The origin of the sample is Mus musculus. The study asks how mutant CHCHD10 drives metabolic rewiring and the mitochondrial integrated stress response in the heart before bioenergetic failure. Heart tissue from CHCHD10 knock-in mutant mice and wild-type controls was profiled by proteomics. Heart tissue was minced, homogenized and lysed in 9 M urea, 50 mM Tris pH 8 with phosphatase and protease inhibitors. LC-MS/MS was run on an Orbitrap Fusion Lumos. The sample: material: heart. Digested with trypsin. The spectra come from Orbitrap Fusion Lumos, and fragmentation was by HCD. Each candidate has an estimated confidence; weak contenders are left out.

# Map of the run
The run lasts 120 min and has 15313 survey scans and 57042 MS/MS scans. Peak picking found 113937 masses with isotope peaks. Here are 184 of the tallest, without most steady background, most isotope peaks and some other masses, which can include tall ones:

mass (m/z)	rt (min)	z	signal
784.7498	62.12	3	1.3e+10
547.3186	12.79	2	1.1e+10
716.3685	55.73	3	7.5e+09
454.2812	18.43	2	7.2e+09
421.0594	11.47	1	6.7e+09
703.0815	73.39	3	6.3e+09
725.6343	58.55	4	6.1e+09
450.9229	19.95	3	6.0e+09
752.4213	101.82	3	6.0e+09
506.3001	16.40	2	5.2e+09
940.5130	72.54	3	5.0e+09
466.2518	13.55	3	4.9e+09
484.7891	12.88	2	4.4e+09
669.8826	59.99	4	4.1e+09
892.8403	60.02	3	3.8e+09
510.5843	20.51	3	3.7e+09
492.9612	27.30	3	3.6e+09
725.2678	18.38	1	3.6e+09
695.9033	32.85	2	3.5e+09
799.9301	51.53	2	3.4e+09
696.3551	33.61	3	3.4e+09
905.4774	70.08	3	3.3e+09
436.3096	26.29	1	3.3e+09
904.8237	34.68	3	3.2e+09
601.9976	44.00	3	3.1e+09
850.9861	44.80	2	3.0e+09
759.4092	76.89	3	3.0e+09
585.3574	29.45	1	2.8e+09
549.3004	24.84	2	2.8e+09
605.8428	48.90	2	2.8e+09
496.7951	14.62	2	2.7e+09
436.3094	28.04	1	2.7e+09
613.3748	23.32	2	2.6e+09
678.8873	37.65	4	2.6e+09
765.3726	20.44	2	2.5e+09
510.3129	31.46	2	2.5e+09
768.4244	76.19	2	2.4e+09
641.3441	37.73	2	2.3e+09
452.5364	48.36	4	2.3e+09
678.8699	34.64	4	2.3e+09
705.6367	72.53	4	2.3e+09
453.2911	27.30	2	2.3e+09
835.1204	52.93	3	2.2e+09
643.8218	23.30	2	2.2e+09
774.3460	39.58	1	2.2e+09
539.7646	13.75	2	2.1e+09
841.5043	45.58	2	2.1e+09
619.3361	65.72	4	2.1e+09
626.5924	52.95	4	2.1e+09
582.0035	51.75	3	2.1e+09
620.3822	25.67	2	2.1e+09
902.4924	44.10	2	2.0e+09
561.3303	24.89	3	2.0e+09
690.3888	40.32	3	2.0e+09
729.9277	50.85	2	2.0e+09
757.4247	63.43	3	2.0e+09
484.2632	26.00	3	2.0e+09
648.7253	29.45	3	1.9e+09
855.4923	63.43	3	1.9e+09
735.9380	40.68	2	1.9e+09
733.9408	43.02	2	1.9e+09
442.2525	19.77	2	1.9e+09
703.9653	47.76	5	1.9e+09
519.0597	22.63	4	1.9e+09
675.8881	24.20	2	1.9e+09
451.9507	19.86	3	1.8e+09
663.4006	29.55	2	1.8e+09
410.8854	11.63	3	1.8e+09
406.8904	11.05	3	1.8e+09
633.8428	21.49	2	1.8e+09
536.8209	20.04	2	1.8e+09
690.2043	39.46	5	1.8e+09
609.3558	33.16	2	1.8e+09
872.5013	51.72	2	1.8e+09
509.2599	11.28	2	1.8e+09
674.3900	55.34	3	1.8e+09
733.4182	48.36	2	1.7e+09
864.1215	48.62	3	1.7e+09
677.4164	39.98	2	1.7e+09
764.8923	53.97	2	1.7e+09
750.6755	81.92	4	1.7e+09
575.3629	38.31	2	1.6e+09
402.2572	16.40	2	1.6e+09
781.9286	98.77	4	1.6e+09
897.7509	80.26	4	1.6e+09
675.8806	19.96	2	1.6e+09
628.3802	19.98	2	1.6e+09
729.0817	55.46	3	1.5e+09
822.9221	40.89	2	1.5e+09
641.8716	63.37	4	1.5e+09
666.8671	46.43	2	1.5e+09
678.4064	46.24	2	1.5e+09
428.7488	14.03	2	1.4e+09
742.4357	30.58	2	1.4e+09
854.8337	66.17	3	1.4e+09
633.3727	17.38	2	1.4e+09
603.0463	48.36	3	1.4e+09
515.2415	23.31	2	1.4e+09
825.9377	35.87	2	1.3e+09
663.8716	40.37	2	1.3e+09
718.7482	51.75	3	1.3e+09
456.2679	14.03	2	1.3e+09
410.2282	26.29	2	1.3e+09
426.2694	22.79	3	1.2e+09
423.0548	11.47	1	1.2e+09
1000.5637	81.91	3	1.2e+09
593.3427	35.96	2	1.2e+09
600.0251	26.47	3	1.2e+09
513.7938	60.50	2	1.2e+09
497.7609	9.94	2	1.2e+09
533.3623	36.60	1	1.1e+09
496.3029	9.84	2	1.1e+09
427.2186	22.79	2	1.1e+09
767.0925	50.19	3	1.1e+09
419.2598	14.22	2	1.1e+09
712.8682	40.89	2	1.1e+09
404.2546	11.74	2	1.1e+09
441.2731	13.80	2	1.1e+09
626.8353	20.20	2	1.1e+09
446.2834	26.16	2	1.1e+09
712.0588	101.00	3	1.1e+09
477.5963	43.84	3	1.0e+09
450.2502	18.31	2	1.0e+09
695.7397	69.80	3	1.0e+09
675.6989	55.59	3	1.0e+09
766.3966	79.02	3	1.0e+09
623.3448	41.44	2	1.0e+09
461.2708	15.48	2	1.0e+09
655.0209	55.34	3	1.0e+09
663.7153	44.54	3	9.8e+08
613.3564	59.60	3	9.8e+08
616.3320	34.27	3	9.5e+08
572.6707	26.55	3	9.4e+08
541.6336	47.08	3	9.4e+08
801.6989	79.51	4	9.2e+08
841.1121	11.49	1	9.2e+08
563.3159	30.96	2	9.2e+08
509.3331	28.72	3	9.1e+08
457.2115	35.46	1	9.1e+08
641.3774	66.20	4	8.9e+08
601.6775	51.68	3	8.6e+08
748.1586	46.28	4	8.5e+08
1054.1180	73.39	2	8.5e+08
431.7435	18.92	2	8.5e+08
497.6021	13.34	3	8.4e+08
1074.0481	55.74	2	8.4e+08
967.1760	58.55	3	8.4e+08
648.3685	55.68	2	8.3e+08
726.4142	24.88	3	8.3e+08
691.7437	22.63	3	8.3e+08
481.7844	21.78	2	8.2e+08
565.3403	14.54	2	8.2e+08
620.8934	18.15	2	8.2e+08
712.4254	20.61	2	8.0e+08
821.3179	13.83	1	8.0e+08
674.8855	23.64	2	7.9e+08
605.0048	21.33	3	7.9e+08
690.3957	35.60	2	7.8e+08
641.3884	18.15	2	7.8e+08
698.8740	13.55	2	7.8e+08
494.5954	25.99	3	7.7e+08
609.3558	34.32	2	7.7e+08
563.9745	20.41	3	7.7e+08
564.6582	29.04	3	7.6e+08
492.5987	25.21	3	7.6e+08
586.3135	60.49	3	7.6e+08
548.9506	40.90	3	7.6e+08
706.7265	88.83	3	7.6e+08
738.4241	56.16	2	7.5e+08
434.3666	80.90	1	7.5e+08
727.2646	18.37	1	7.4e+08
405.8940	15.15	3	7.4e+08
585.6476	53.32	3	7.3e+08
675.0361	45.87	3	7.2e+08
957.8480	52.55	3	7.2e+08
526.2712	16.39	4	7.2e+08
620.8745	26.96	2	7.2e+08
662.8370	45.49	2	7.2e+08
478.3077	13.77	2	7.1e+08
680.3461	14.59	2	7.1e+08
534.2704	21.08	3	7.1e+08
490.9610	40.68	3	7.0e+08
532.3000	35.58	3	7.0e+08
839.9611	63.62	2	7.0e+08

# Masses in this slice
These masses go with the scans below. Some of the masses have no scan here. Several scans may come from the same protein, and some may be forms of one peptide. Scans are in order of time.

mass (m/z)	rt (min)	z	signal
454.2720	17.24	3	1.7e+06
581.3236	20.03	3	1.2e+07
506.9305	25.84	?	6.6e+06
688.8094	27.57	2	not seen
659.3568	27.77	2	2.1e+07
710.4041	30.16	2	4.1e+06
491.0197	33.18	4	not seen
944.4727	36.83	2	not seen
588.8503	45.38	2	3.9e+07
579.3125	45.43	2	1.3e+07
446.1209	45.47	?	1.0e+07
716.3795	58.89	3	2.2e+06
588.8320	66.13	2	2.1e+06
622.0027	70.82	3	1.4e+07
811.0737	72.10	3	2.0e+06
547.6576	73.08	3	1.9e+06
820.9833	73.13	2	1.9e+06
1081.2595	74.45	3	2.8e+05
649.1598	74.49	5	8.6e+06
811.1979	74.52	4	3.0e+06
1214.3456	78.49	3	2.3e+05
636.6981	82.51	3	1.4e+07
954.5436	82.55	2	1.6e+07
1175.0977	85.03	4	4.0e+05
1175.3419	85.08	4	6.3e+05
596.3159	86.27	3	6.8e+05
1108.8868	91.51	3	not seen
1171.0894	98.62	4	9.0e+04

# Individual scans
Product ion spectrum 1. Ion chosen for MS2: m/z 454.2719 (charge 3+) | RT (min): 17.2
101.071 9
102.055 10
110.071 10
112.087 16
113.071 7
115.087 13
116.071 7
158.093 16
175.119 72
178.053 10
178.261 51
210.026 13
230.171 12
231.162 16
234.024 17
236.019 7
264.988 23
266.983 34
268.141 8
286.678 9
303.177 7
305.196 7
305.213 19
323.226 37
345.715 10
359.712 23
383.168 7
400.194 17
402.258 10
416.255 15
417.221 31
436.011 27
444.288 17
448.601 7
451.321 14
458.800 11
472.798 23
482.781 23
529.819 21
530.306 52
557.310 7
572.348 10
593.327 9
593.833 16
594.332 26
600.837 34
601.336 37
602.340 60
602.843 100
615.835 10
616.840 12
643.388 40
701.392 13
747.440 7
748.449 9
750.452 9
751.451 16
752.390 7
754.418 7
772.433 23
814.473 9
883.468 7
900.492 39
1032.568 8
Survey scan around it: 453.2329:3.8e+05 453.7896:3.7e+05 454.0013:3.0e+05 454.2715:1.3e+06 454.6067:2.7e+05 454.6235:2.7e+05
Rank 1: (tmtpro)-RQELLNQR - 0.99
Peak labels: 175.119 y1 | 303.177 y2 | 417.221 y3 | 530.306 y4 | 643.388 y5 | 772.433 y6 | 900.492 y7 | 231.162 b1²⁺ | 359.712 b3²⁺ | 416.255 b4²⁺ | 472.798 b5²⁺ | 529.819 b6²⁺ | 158.093 y1-NH3 | 400.194 y3-NH3 | 754.418 y6-H2O | 883.468 y7-NH3 | 572.348 b2-NH3 | 286.678 b2-NH3²⁺ | 701.392 b3-NH3 | 814.473 b4-NH3 | 448.601 parent-NH3³⁺ | 101.071 immonium Q | 102.055 immonium E | 112.087 immonium R-NH3 | 305.213 cleaved tag

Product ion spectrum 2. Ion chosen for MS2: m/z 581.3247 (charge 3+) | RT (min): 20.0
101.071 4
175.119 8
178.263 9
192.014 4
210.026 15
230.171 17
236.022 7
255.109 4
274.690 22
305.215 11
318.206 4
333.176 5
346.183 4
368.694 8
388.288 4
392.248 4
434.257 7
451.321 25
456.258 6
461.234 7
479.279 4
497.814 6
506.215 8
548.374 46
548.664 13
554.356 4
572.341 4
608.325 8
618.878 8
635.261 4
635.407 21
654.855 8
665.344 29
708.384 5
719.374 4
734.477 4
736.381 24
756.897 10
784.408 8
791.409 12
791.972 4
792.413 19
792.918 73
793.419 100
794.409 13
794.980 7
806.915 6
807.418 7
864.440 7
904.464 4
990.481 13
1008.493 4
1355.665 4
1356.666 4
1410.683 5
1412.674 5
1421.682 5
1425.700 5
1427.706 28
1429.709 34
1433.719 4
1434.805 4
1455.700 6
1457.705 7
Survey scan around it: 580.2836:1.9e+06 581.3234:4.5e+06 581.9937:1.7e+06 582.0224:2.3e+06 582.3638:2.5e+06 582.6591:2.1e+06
Rank 1: (tmtpro)-EGAK(tmtpro)LEC(cam)GGGR - 0.90
Peak labels: 175.119 y1 | 346.183 y4 | 506.215 y5 | 635.261 y6 | 654.855 y10²⁺ | 434.257 b1 | 497.814 b4²⁺ | 554.356 b5²⁺ | 618.878 b6²⁺ | 305.215 cleaved tag

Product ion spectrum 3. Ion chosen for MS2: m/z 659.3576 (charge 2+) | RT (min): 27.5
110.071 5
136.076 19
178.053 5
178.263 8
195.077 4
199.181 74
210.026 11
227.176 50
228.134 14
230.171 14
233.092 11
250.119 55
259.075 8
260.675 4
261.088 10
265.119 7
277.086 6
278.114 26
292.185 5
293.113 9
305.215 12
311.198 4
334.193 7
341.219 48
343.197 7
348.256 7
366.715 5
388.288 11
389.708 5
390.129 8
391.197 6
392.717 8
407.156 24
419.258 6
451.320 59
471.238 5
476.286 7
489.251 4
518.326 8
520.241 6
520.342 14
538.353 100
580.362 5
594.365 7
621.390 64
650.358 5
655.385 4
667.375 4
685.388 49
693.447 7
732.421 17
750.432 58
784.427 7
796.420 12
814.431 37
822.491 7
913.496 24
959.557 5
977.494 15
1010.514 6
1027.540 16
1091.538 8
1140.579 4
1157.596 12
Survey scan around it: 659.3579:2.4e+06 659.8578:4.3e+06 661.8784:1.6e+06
Rank 1: LINYEM(ox)SK(tmtpro) - 0.99
Peak labels: 451.320 y1 | 538.353 y2 | 685.388 y3 | 814.431 y4 | 977.494 y5 | 489.251 y5²⁺ | 1091.538 y6 | 227.176 b2 | 341.219 b3 | 520.342 y2-H2O | 621.390 y3-CH4SO | 667.375 y3-H2O | 750.432 y4-CH4SO | 796.420 y4-H2O | 913.496 y5-CH4SO | 1027.540 y6-CH4SO | 199.181 a2 | 228.134 internal-IN | 250.119 internal-NY-CO | 259.075 internal-EM(ox)-H2O | 265.119 internal-YE-CO | 277.086 internal-EM(ox) | 278.114 internal-NY | 293.113 internal-YE | 391.197 internal-INY | 407.156 internal-NYE | 520.241 internal-INYE | 136.076 immonium Y | 305.215 cleaved tag

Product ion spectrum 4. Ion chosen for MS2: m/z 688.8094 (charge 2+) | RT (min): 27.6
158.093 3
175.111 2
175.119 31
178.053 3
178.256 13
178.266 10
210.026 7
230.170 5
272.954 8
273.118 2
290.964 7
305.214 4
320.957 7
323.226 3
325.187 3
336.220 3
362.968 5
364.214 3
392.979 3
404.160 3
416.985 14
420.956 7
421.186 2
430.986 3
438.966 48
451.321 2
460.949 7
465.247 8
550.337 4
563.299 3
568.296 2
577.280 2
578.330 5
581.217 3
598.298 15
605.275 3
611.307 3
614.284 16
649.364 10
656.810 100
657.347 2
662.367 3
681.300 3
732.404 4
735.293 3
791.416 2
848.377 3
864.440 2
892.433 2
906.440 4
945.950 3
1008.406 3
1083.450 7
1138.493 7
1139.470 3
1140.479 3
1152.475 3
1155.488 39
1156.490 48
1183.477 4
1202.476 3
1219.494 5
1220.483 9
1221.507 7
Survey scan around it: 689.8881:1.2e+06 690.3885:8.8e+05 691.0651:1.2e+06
Rank 1: (tmtpro)-C(cam)IAM(ox)C(cam)MDR - 0.90
Peak labels: 175.119 y1 | 421.186 y3 | 581.217 y4 | 465.247 b1 | 578.330 b2 | 649.364 b3 | 158.093 y1-NH3 | 273.118 y2-NH3 | 404.160 y3-NH3 | 735.293 y6-CH4SO | 848.377 y7-CH4SO | 732.404 b4-CH4SO | 892.433 b5-CH4SO | 550.337 a2 | 656.810 parent-CH4SO²⁺ | 305.214 cleaved tag

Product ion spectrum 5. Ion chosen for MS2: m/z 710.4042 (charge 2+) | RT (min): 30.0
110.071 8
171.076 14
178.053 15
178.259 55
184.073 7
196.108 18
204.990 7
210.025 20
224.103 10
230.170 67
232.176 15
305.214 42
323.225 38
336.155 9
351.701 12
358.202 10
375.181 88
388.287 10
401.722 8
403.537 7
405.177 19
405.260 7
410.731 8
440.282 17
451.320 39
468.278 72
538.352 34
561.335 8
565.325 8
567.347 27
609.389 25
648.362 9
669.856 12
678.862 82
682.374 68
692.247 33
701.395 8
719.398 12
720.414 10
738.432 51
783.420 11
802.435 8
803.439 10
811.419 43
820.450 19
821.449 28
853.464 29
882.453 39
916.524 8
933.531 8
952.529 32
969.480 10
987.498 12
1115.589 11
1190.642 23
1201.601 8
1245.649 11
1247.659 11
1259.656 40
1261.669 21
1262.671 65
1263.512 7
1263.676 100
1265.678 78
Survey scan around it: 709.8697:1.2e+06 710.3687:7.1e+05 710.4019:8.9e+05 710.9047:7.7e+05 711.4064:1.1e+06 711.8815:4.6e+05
Rank 1: (tmtpro)-YVDEASK(tmtpro) - 0.99
Peak labels: 451.320 y1 | 538.352 y2 | 609.389 y3 | 738.432 y4 | 853.464 y5 | 952.529 y6 | 468.278 b1 | 567.347 b2 | 682.374 b3 | 811.419 b4 | 882.453 b5 | 969.480 b6 | 720.414 y4-H2O | 440.282 a1 | 783.420 a4 | 701.395 parent-H2O²⁺ | 305.214 cleaved tag

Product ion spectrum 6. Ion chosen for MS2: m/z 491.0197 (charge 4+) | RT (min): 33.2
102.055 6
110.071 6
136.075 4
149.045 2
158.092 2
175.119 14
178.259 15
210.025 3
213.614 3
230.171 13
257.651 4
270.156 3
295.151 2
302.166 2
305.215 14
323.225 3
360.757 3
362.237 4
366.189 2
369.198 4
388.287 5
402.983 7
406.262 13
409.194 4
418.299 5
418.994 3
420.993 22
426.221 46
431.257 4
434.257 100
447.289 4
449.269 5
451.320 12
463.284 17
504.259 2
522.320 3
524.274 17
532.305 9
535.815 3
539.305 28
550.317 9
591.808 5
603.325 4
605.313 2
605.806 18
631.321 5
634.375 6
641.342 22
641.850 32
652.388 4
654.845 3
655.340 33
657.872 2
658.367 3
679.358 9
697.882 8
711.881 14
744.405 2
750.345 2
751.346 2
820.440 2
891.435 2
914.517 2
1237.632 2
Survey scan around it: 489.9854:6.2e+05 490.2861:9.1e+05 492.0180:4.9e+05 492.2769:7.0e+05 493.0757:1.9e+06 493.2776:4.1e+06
Rank 1: (tmtpro)-GSTEPDRYVILGGHR - 0.99
Peak labels: 175.119 y1 | 369.198 y3 | 426.221 y4 | 213.614 y4²⁺ | 539.305 y5 | 270.156 y5²⁺ | 652.388 y6 | 914.517 y8 | 535.815 y9²⁺ | 641.850 y11²⁺ | 362.237 b1 | 449.269 b2 | 550.317 b3 | 679.358 b4 | 891.435 b6 | 524.274 b7²⁺ | 605.806 b8²⁺ | 655.340 b9²⁺ | 711.881 b10²⁺ | 158.092 y1-NH3 | 295.151 y2-NH3 | 409.194 y4-NH3 | 431.257 b2-H2O | 532.305 b3-H2O | 522.320 a3 | 631.321 internal-PDRYV | 744.405 internal-PDRYVI | 102.055 immonium E | 110.071 immonium H | 136.075 immonium Y | 305.215 cleaved tag

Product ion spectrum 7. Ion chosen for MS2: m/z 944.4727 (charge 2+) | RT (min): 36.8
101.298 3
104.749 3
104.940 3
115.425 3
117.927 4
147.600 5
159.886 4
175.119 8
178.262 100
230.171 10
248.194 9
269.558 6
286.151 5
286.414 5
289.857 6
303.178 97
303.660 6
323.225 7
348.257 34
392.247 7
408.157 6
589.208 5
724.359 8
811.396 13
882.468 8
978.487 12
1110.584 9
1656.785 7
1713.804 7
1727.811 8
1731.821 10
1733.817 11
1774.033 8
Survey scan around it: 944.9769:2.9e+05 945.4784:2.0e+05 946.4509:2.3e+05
Rank 1: (tmtpro)-SGSGMSVISSSSVDQR - 0.90
Peak labels: 175.119 y1 | 303.178 y2 | 978.487 y9 | 392.247 b1 | 724.359 b5 | 811.396 b6 | 1110.584 b9 | 286.151 y2-NH3

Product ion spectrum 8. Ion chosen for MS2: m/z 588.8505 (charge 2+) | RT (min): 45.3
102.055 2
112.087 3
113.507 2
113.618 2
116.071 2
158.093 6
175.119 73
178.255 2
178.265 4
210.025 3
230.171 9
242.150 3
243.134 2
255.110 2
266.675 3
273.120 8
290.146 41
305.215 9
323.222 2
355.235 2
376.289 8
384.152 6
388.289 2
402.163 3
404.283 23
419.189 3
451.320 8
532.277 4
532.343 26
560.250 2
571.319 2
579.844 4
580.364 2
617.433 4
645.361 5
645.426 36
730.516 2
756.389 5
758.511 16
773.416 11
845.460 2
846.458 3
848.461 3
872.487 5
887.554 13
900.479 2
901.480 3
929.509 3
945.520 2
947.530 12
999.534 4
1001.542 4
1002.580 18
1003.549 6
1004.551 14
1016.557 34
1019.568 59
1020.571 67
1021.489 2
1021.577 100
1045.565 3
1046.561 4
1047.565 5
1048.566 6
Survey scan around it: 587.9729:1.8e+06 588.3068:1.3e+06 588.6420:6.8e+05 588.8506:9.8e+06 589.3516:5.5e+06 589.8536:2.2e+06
Rank 1: (tmtpro)-VQLIEDR - 0.95
Peak labels: 175.119 y1 | 290.146 y2 | 419.189 y3 | 532.277 y4 | 645.361 y5 | 773.416 y6 | 404.283 b1 | 532.343 b2 | 645.426 b3 | 758.511 b4 | 887.554 b5 | 1002.580 b6 | 158.093 y1-NH3 | 273.120 y2-NH3 | 402.163 y3-NH3 | 756.389 y6-NH3 | 376.289 a1 | 617.433 a3 | 730.516 a4 | 579.844 parent-H2O²⁺ | 242.150 internal-QL | 243.134 internal-IE | 355.235 internal-QLI | 102.055 immonium E | 112.087 immonium R-NH3 | 305.215 cleaved tag

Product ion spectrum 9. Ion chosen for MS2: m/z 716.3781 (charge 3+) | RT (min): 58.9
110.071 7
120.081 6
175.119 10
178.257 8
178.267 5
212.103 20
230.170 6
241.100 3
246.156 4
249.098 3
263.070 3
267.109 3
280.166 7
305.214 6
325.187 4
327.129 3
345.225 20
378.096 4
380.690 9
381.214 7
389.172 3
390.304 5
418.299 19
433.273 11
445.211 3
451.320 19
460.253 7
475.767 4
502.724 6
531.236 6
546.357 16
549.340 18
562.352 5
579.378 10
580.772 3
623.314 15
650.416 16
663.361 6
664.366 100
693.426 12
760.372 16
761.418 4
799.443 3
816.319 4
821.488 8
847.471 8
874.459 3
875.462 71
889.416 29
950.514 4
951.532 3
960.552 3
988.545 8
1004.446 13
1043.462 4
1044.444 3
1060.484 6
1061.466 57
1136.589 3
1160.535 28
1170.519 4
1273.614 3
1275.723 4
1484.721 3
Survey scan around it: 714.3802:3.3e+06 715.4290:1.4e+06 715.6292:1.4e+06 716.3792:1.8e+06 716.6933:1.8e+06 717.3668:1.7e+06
Rank 1: (tmtpro)-QIFQEADDM(ox)VAQK(tmtpro) - 0.90
Peak labels: 451.320 y1 | 579.378 y2 | 650.416 y3 | 433.273 b1 | 546.357 b2 | 693.426 b3 | 821.488 b4 | 1136.589 b7 | 562.352 y2-NH3 | 120.081 immonium F | 305.214 cleaved tag

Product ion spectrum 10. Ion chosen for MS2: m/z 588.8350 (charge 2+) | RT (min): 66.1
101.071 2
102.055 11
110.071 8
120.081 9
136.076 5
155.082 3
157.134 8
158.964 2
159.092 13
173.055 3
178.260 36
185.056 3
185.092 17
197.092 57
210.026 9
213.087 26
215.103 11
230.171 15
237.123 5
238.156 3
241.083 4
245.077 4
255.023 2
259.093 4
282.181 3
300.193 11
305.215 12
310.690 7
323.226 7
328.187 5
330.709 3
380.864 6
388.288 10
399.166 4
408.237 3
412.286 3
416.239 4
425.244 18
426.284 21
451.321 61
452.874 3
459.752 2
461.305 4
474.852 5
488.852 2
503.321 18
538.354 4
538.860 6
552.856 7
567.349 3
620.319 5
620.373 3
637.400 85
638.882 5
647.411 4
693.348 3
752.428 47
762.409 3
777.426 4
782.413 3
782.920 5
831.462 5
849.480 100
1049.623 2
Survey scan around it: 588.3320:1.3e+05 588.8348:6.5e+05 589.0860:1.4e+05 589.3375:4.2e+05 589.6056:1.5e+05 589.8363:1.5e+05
Rank 1: (ac)-TAIPDWK(tmtpro) - 0.99
Peak labels: 451.321 y1 | 637.400 y2 | 752.428 y3 | 849.480 y4 | 215.103 b2 | 328.187 b3 | 425.244 b4 | 620.373 y2-NH3 | 831.462 y4-H2O | 416.239 y4-H2O²⁺ | 197.092 b2-H2O | 300.193 a3 | 185.092 internal-PD-CO | 213.087 internal-PD | 282.181 internal-AIP | 399.166 internal-PDW | 159.092 immonium W | 305.215 cleaved tag

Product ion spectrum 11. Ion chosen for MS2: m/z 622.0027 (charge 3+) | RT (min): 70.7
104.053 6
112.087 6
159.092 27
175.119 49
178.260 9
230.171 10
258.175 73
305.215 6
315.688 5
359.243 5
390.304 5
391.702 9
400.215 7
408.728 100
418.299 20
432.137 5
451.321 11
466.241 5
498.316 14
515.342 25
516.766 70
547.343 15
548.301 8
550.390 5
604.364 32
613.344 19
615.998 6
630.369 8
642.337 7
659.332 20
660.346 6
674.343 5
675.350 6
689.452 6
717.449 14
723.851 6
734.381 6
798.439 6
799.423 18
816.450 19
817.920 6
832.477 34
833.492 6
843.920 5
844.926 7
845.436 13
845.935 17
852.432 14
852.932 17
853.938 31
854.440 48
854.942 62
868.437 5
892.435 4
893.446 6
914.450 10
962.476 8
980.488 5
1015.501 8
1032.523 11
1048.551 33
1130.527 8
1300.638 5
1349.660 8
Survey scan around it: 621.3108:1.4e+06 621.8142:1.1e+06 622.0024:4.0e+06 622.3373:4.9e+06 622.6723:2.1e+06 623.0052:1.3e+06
Rank 1: (tmtpro)-LEGLDTDWDALRR - 0.99
Peak labels: 175.119 y1 | 515.342 y4 | 258.175 y4²⁺ | 630.369 y5 | 315.688 y5²⁺ | 816.450 y6 | 408.728 y6²⁺ | 466.241 y7²⁺ | 1032.523 y8 | 516.766 y8²⁺ | 659.332 y11²⁺ | 723.851 y12²⁺ | 418.299 b1 | 547.343 b2 | 604.364 b3 | 717.449 b4 | 832.477 b5 | 1048.551 b7 | 1349.660 b9 | 845.436 b12²⁺ | 498.316 y4-NH3 | 613.344 y5-NH3 | 798.439 y6-H2O | 799.423 y6-NH3 | 400.215 y6-NH3²⁺ | 914.450 y7-NH3 | 1015.501 y8-NH3 | 1130.527 y9-NH3 | 1300.638 y11-NH3 | 390.304 a1 | 689.452 a4 | 615.998 parent-H2O³⁺ | 112.087 immonium R-NH3 | 159.092 immonium W | 305.215 cleaved tag | 845.935 b12²⁺ M+1

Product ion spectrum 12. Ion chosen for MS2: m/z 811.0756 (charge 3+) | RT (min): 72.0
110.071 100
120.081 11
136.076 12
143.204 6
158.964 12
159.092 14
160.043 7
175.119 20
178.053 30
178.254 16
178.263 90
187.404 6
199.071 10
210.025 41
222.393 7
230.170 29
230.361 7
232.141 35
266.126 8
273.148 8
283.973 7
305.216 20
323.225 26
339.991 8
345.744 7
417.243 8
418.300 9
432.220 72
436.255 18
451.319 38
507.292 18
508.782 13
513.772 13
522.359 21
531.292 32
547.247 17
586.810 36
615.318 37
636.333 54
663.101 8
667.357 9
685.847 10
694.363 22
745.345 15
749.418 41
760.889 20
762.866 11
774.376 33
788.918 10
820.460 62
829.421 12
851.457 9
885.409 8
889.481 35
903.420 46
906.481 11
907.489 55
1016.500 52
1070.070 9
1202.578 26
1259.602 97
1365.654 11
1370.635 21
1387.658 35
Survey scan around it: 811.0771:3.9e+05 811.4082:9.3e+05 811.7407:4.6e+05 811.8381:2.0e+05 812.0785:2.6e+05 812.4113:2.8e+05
Rank 1: (tmtpro)-MAELASHQGWLENIDAEGR - 0.99
Peak labels: 175.119 y1 | 232.141 y2 | 432.220 y4 | 547.247 y5 | 774.376 y7 | 903.420 y8 | 1016.500 y9 | 1202.578 y10 | 1259.602 y11 | 1387.658 y12 | 762.866 y13²⁺ | 436.255 b1 | 507.292 b2 | 636.333 b3 | 749.418 b4 | 820.460 b5 | 907.489 b6 | 586.810 b8²⁺ | 615.318 b9²⁺ | 829.421 b12²⁺ | 885.409 y8-H2O | 1370.635 y12-NH3 | 889.481 b6-H2O | 513.772 b7-H2O²⁺ | 266.126 internal-HQ | 110.071 immonium H | 159.092 immonium W | 305.216 cleaved tag

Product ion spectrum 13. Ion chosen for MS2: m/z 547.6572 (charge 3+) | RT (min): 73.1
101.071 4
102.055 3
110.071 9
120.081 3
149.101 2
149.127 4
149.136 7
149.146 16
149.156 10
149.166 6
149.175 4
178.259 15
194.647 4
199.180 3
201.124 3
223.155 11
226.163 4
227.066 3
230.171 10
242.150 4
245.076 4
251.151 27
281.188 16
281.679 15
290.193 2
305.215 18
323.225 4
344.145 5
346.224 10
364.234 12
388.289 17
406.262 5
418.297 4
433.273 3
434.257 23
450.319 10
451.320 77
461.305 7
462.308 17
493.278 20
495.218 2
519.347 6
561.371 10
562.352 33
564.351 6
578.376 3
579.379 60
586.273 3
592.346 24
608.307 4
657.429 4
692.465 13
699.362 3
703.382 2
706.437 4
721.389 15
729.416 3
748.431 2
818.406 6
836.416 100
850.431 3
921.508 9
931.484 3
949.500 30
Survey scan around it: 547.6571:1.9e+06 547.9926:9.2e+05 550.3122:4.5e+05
Rank 1: HLLEVEDLLQK(tmtpro) - 0.99
Peak labels: 451.320 y1 | 226.163 y1²⁺ | 579.379 y2 | 290.193 y2²⁺ | 692.465 y3 | 251.151 b2 | 364.234 b3 | 493.278 b4 | 592.346 b5 | 721.389 b6 | 836.416 b7 | 949.500 b8 | 561.371 y2-H2O | 562.352 y2-NH3 | 281.679 y2-NH3²⁺ | 346.224 b3-H2O | 703.382 b6-H2O | 818.406 b7-H2O | 931.484 b8-H2O | 223.155 a2 | 564.351 a5 | 921.508 a8 | 227.066 internal-ED-H2O | 242.150 internal-LQ | 245.076 internal-ED | 344.145 internal-VED | 101.071 immonium Q | 102.055 immonium E | 110.071 immonium H | 305.215 cleaved tag

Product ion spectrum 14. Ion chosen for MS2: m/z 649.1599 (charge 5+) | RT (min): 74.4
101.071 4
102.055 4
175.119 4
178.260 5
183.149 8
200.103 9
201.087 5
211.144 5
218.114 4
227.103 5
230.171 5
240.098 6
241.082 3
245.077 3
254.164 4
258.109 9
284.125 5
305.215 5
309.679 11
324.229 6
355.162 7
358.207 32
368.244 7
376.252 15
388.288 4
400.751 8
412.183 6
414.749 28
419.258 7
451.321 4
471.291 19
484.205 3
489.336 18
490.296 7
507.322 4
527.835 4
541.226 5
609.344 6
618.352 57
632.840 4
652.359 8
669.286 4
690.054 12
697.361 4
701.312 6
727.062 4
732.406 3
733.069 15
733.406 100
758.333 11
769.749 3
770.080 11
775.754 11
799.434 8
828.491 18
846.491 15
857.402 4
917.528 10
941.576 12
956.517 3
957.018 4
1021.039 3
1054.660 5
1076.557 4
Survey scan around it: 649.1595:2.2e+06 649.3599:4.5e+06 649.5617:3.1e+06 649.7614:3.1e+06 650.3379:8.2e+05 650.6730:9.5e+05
Rank 1: (tmtpro)-ALEDLAQELEK(tmtpro)ENYHDQK(tmtpro)R - 0.99
Peak labels: 175.119 y1 | 368.244 y3²⁺ | 632.840 y7²⁺ | 697.361 y8²⁺ | 609.344 y9³⁺ | 652.359 y10³⁺ | 690.054 y11³⁺ | 733.069 y12³⁺ | 775.754 y13³⁺ | 799.434 y14³⁺ | 376.252 b1 | 489.336 b2 | 733.406 b4 | 846.491 b5 | 917.528 b6 | 200.103 internal-AQ | 240.098 internal-QE-H2O | 245.077 internal-ED | 258.109 internal-QE | 101.071 immonium Q | 102.055 immonium E | 305.215 cleaved tag

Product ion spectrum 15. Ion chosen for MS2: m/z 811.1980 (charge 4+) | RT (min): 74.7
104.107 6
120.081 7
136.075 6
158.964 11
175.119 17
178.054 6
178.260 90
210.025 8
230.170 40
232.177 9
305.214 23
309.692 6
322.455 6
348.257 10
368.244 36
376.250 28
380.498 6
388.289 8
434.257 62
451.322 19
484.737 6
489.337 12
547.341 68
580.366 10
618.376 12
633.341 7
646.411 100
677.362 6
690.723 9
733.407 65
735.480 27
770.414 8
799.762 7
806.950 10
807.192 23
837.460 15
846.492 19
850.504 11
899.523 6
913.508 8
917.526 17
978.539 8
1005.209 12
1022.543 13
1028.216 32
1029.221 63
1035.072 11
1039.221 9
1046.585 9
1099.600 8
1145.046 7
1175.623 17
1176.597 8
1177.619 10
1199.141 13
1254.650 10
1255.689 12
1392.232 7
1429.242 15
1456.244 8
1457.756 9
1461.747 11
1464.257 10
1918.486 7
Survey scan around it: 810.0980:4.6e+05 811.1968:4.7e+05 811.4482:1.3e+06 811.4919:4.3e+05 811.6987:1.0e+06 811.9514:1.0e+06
Same neutral mass as scan 14, at another charge and at about the same time. Shared peaks include that scan's b1, b2, b4, b5, b6, y1 and y3²⁺.
Rank 1: (tmtpro)-ALEDLAQELEK(tmtpro)ENYHDQK(tmtpro)R - 0.99
Peak labels: 175.119 y1 | 735.480 y3 | 368.244 y3²⁺ | 850.504 y4 | 913.508 y9²⁺ | 376.250 b1 | 489.337 b2 | 618.376 b3 | 733.407 b4 | 846.492 b5 | 917.526 b6 | 1046.585 b13²⁺ | 899.523 b6-H2O | 348.257 a1 | 806.950 parent-NH3⁴⁺ | 136.075 immonium Y | 305.214 cleaved tag

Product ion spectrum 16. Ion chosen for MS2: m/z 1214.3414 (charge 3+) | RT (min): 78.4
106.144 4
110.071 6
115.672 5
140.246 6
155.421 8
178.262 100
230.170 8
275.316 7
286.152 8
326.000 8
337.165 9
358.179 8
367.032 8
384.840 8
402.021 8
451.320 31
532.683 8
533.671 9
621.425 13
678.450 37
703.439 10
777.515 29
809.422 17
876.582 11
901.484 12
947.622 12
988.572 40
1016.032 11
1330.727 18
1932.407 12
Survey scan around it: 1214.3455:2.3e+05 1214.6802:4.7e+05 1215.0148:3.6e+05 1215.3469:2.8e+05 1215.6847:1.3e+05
Rank 1: (tmtpro)-RLEVADGGLDSAELATQLGVEHQAVVGAVK(tmtpro) - 0.90
Peak labels: 451.320 y1 | 621.425 y3 | 678.450 y4 | 777.515 y5 | 876.582 y6 | 947.622 y7 | 703.439 b3 | 988.572 b6 | 1330.727 b10 | 809.422 b13²⁺ | 901.484 b15²⁺ | 1016.032 b17²⁺ | 110.071 immonium H

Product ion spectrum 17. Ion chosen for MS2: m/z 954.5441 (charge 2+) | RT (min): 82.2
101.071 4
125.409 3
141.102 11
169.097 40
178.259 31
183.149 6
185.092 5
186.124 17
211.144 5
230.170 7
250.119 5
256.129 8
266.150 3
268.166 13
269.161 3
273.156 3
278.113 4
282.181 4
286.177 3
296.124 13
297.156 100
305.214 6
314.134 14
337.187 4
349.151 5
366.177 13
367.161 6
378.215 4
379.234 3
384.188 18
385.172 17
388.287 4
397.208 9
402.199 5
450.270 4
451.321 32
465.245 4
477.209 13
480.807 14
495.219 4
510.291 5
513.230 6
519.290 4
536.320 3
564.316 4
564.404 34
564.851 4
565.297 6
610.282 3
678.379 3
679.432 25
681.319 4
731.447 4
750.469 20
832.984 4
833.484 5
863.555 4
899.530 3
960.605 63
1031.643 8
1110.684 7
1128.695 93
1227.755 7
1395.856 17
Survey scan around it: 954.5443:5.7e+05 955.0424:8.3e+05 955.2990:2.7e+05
Rank 1: (ac)-SSPAQPAVPAPLADLK(tmtpro) - 0.99
Peak labels: 451.321 y1 | 564.404 y2 | 679.432 y3 | 750.469 y4 | 863.555 y5 | 960.605 y6 | 1031.643 y7 | 1128.695 y8 | 564.851 y8²⁺ | 1227.755 y9 | 1395.856 y11 | 314.134 b3 | 385.172 b4 | 513.230 b5 | 610.282 b6 | 681.319 b7 | 1110.684 y8-H2O | 296.124 b3-H2O | 367.161 b4-H2O | 495.219 b5-H2O | 141.102 internal-PA-CO | 169.097 internal-PA | 183.149 internal-PL-CO | 185.092 internal-SP | 211.144 internal-PL | 256.129 internal-SPA | 266.150 internal-PAP | 268.166 internal-PAV | 282.181 internal-APL | 297.156 internal-PAQ | 379.234 internal-PAPL | 384.188 internal-SPAQ | 397.208 internal-PLAD | 450.270 internal-PAPLA | 465.245 internal-PAQPA | 510.291 internal-PLADL | 564.316 internal-PAQPAV | 565.297 internal-PAPLAD | 101.071 immonium Q | 305.214 cleaved tag

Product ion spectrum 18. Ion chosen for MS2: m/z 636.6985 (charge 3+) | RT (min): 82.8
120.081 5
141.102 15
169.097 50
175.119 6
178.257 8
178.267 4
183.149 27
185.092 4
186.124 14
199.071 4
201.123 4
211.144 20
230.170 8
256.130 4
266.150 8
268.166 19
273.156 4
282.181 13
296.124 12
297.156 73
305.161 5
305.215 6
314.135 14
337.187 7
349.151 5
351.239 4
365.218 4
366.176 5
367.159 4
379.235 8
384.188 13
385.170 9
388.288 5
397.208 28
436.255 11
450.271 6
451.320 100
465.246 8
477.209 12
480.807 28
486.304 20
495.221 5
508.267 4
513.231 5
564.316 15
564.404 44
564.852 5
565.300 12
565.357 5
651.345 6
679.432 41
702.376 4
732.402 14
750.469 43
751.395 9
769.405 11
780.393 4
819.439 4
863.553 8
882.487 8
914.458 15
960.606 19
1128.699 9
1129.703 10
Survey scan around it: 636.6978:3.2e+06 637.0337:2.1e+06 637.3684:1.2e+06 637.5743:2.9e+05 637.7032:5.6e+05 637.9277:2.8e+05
Same neutral mass as scan 17, at another charge. Recurring here: that scan's y1, y2, y3, y4, y5, y6, y8 and y8²⁺.
Rank 1: (ac)-SSPAQPAVPAPLADLK(tmtpro) - 0.99
Peak labels: 451.320 y1 | 564.404 y2 | 679.432 y3 | 750.469 y4 | 863.553 y5 | 960.606 y6 | 480.807 y6²⁺ | 1128.699 y8 | 564.852 y8²⁺ | 314.135 b3 | 385.170 b4 | 513.231 b5 | 780.393 b8 | 199.071 b2-H2O | 296.124 b3-H2O | 367.159 b4-H2O | 495.221 b5-H2O | 256.130 internal-SPA | 266.150 internal-PAP | 268.166 internal-PAV | 282.181 internal-APL | 297.156 internal-PAQ | 365.218 internal-PAVP | 379.235 internal-PAPL | 384.188 internal-SPAQ | 397.208 internal-PLAD | 436.255 internal-PAVPA | 450.271 internal-PAPLA | 465.246 internal-PAQPA | 564.316 internal-PAQPAV | 565.300 internal-PAPLAD | 305.215 cleaved tag | 565.357 y8²⁺ M+1 | 1129.703 y8 M+1

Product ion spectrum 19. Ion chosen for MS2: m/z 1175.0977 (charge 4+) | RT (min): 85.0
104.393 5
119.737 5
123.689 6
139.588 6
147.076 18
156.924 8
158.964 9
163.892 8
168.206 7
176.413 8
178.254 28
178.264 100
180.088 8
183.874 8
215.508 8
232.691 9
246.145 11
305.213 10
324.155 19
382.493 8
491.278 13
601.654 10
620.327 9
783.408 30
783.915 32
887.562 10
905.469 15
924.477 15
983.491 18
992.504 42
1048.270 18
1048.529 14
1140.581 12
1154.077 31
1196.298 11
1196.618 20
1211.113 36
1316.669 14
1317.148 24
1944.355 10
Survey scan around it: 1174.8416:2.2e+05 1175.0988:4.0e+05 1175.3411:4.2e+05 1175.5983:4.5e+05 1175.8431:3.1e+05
Rank 1: (tmtpro)-ADDTFEALRIEPFSSPPELPDVM(ox)K(tmtpro)PQDSGGSANEQAVQ - 0.60
Peak labels: 147.076 y1 | 246.145 y2 | 491.278 b2 | 783.408 b11²⁺ | 905.469 b13²⁺ | 992.504 b15²⁺ | 1154.077 b18²⁺ | 1316.669 b21²⁺ | 983.491 b15-H2O²⁺ | 324.155 internal-PPE | 305.213 cleaved tag | 783.915 b11²⁺ M+1

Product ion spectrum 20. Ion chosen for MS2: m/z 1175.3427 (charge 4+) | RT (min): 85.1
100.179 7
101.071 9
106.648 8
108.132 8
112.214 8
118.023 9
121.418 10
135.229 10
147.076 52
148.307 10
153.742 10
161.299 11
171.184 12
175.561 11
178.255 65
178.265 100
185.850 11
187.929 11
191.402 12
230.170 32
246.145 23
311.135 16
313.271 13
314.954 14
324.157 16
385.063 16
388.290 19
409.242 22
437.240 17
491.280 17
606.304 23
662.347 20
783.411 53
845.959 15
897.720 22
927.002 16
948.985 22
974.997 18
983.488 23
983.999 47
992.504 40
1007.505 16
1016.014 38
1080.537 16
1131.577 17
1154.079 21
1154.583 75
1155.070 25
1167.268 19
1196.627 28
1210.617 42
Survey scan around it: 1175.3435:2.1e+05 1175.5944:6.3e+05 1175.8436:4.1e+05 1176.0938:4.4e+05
Rank 1: (tmtpro)-ADDTFEALRIEPFSSPPELPDVM(ox)K(tmtpro)PQDSGGSANEQAVQ selected as M+1 - 0.65; (tmtpro)-ADDTFEALRIEPFSSPPELP(ox)DVMK(tmtpro)PQDSGGSANEQAVQ selected as M+1 - 0.10; (tmtpro)-ADDTFEALRIEPFSSPPELPDVMK(tmtpro)P(ox)QDSGGSANEQAVQ selected as M+1 - 0.10
Too few site-determining ions to place the modification firmly.
Peak labels for the first candidate: 147.076 y1 | 246.145 y2 | 491.280 b2 | 606.304 b3 | 662.347 b9²⁺ | 783.411 b11²⁺ | 948.985 b14²⁺ | 992.504 b15²⁺ | 1154.079 b18²⁺ | 1210.617 b19²⁺ | 983.488 b15-H2O²⁺ | 324.157 internal-PPE | 437.240 internal-PPEL | 101.071 immonium Q | 1154.583 b18²⁺ M+1

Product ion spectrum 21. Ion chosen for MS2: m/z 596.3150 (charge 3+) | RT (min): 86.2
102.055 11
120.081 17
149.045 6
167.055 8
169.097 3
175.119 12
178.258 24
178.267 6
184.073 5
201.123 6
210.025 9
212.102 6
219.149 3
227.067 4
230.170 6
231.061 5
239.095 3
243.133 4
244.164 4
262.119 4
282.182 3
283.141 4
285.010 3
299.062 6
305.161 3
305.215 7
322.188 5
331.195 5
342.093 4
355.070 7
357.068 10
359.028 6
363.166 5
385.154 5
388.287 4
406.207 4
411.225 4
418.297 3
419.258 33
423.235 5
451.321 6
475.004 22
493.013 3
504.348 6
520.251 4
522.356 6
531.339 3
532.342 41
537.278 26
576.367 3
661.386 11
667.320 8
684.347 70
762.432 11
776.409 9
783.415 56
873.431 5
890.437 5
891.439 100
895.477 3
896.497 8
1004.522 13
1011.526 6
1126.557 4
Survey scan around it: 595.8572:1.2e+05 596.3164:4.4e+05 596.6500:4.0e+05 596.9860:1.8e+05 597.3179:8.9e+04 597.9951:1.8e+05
Rank 1: (tmtpro)-NLEDDIVFNTFR - 0.99
Peak labels: 175.119 y1 | 322.188 y2 | 423.235 y3 | 537.278 y4 | 684.347 y5 | 783.415 y6 | 896.497 y7 | 1011.526 y8 | 1126.557 y9 | 419.258 b1 | 532.342 b2 | 661.386 b3 | 776.409 b4 | 891.439 b5 | 1004.522 b6 | 305.161 y2-NH3 | 406.207 y3-NH3 | 520.251 y4-NH3 | 667.320 y5-NH3 | 873.431 b5-H2O | 504.348 a2 | 231.061 internal-DD | 243.133 internal-LE | 262.119 internal-FN | 363.166 internal-FNT | 102.055 immonium E | 120.081 immonium F | 305.215 cleaved tag

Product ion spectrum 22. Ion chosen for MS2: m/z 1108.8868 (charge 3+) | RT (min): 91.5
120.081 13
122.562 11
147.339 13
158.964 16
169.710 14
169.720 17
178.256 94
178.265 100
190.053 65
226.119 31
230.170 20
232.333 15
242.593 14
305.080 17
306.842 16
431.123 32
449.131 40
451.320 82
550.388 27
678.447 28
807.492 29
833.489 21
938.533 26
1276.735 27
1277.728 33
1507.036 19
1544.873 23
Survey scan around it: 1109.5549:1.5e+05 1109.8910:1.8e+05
Rank 1: (ac)-M(ox)DSGFGSDFGGTGGGK(tmtpro)LDPGAIMEQVK(tmtpro) - 0.90
Peak labels: 451.320 y1 | 550.388 y2 | 678.447 y3 | 807.492 y4 | 938.533 y5 | 1276.735 y9 | 190.053 b1 | 305.080 b2 | 449.131 b4 | 431.123 b4-H2O | 226.119 internal-PGA | 120.081 immonium F | 1277.728 y9 M+1

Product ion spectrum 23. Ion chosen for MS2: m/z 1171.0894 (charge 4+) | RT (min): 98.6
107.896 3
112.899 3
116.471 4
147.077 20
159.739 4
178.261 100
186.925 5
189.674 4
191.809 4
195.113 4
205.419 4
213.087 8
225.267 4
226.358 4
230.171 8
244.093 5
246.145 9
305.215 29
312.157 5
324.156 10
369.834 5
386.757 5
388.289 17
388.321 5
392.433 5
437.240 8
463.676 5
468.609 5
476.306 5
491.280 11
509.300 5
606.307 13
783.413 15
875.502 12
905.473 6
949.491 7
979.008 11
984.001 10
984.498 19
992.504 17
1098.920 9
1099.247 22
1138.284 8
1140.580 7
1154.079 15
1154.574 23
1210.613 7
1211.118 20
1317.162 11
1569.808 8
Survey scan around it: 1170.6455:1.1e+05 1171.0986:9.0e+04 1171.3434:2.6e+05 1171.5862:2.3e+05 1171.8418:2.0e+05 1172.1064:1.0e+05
Rank 1: (tmtpro)-ADDTFEALRIEPFSSPPELPDVMK(tmtpro)PQDSGGSANEQAVQ - 0.90
Peak labels: 147.077 y1 | 246.145 y2 | 491.280 b2 | 606.307 b3 | 783.413 b11²⁺ | 905.473 b13²⁺ | 992.504 b15²⁺ | 1154.079 b18²⁺ | 1210.613 b19²⁺ | 1098.920 b24³⁺ | 312.157 internal-PDV | 324.156 internal-PPE | 437.240 internal-PPEL | 875.502 internal-PDVMK(tmtpro) | 305.215 cleaved tag | 1099.247 b24³⁺ M+1 | 1154.574 b18²⁺ M+1

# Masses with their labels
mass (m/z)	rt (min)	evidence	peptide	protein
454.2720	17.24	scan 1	(tmtpro)-RQELLNQR	Itsn1
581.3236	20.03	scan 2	(tmtpro)-EGAK(tmtpro)LEC(cam)GGGR	Aldh1a1 (or a close relative)
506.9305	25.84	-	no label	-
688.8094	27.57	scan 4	(tmtpro)-C(cam)IAM(ox)C(cam)MDR	Timm13
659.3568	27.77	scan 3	LINYEM(ox)SK(tmtpro)	Mpc1
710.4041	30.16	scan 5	(tmtpro)-YVDEASK(tmtpro)	Rps16
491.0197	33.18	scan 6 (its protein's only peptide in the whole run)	(tmtpro)-GSTEPDRYVILGGHR	Naalad2 (rests on one peptide)
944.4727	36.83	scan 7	(tmtpro)-SGSGMSVISSSSVDQR	Itsn1
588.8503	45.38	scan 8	(tmtpro)-VQLIEDR	Sptb (or a close relative)
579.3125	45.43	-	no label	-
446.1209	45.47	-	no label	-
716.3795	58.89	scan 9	(tmtpro)-QIFQEADDM(ox)VAQK(tmtpro)	Sptb
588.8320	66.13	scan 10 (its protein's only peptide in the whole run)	(ac)-TAIPDWK(tmtpro)	Ppp1r18 (rests on one peptide)
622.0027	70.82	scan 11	(tmtpro)-LEGLDTDWDALRR	Sptb
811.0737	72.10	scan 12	(tmtpro)-MAELASHQGWLENIDAEGR	Sptb
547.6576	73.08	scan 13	HLLEVEDLLQK(tmtpro)	Sptb
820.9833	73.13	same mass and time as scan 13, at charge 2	HLLEVEDLLQK(tmtpro)	Sptb
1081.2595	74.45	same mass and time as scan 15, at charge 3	(tmtpro)-ALEDLAQELEK(tmtpro)ENYHDQK(tmtpro)R	Sptb
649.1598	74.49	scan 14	(tmtpro)-ALEDLAQELEK(tmtpro)ENYHDQK(tmtpro)R	Sptb
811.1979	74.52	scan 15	(tmtpro)-ALEDLAQELEK(tmtpro)ENYHDQK(tmtpro)R	Sptb
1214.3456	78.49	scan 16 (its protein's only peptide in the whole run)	(tmtpro)-RLEVADGGLDSAELATQLGVEHQAVVGAVK(tmtpro)	Farsa (rests on one peptide)
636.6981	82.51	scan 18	(ac)-SSPAQPAVPAPLADLK(tmtpro)	Aldh1a1
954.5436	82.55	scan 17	(ac)-SSPAQPAVPAPLADLK(tmtpro)	Aldh1a1
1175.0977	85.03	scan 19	(tmtpro)-ADDTFEALRIEPFSSPPELPDVM(ox)K(tmtpro)PQDSGGSANEQAVQ (uncertain)	Elob, if the peptide is right
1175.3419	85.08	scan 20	(tmtpro)-ADDTFEALRIEPFSSPPELPDVM(ox)K(tmtpro)PQDSGGSANEQAVQ selected as M+1 (site uncertain)	Elob
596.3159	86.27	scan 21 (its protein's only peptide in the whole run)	(tmtpro)-NLEDDIVFNTFR	Pmch (rests on one peptide)
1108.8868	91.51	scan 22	(ac)-M(ox)DSGFGSDFGGTGGGK(tmtpro)LDPGAIMEQVK(tmtpro)	Timm13
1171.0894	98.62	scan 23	(tmtpro)-ADDTFEALRIEPFSSPPELPDVMK(tmtpro)PQDSGGSANEQAVQ	Elob

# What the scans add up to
- Scans 1 and 7: 2 peptides of Intersectin-1 (Itsn1, Q9Z0R4). These scans cover residues 313-328 and 453-460 of its 1714 residues.
- Scans 2, 17 and 18: 2 peptides of Aldehyde dehydrogenase 1A1 (Aldh1a1, P24549). These scans cover residues 2-17 and 364-374 of its 501 residues. 1 of the peptides could also come from a close relative.
- Scans 4 and 22: 2 peptides of Mitochondrial import inner membrane translocase subunit Tim13 (Timm13, P62075). These scans cover residues 1-27 and 65-72 of its 95 residues.
- Scans 8, 9, 11, 12, 13, 14 and 15: 6 peptides of Spectrin beta chain, erythrocytic (Sptb, P15508). These scans cover residues 472-490, 551-561, 687-699, 1135-1147, 1241-1247 and 1311-1329 of its 2128 residues. 1 of the peptides could also come from a close relative.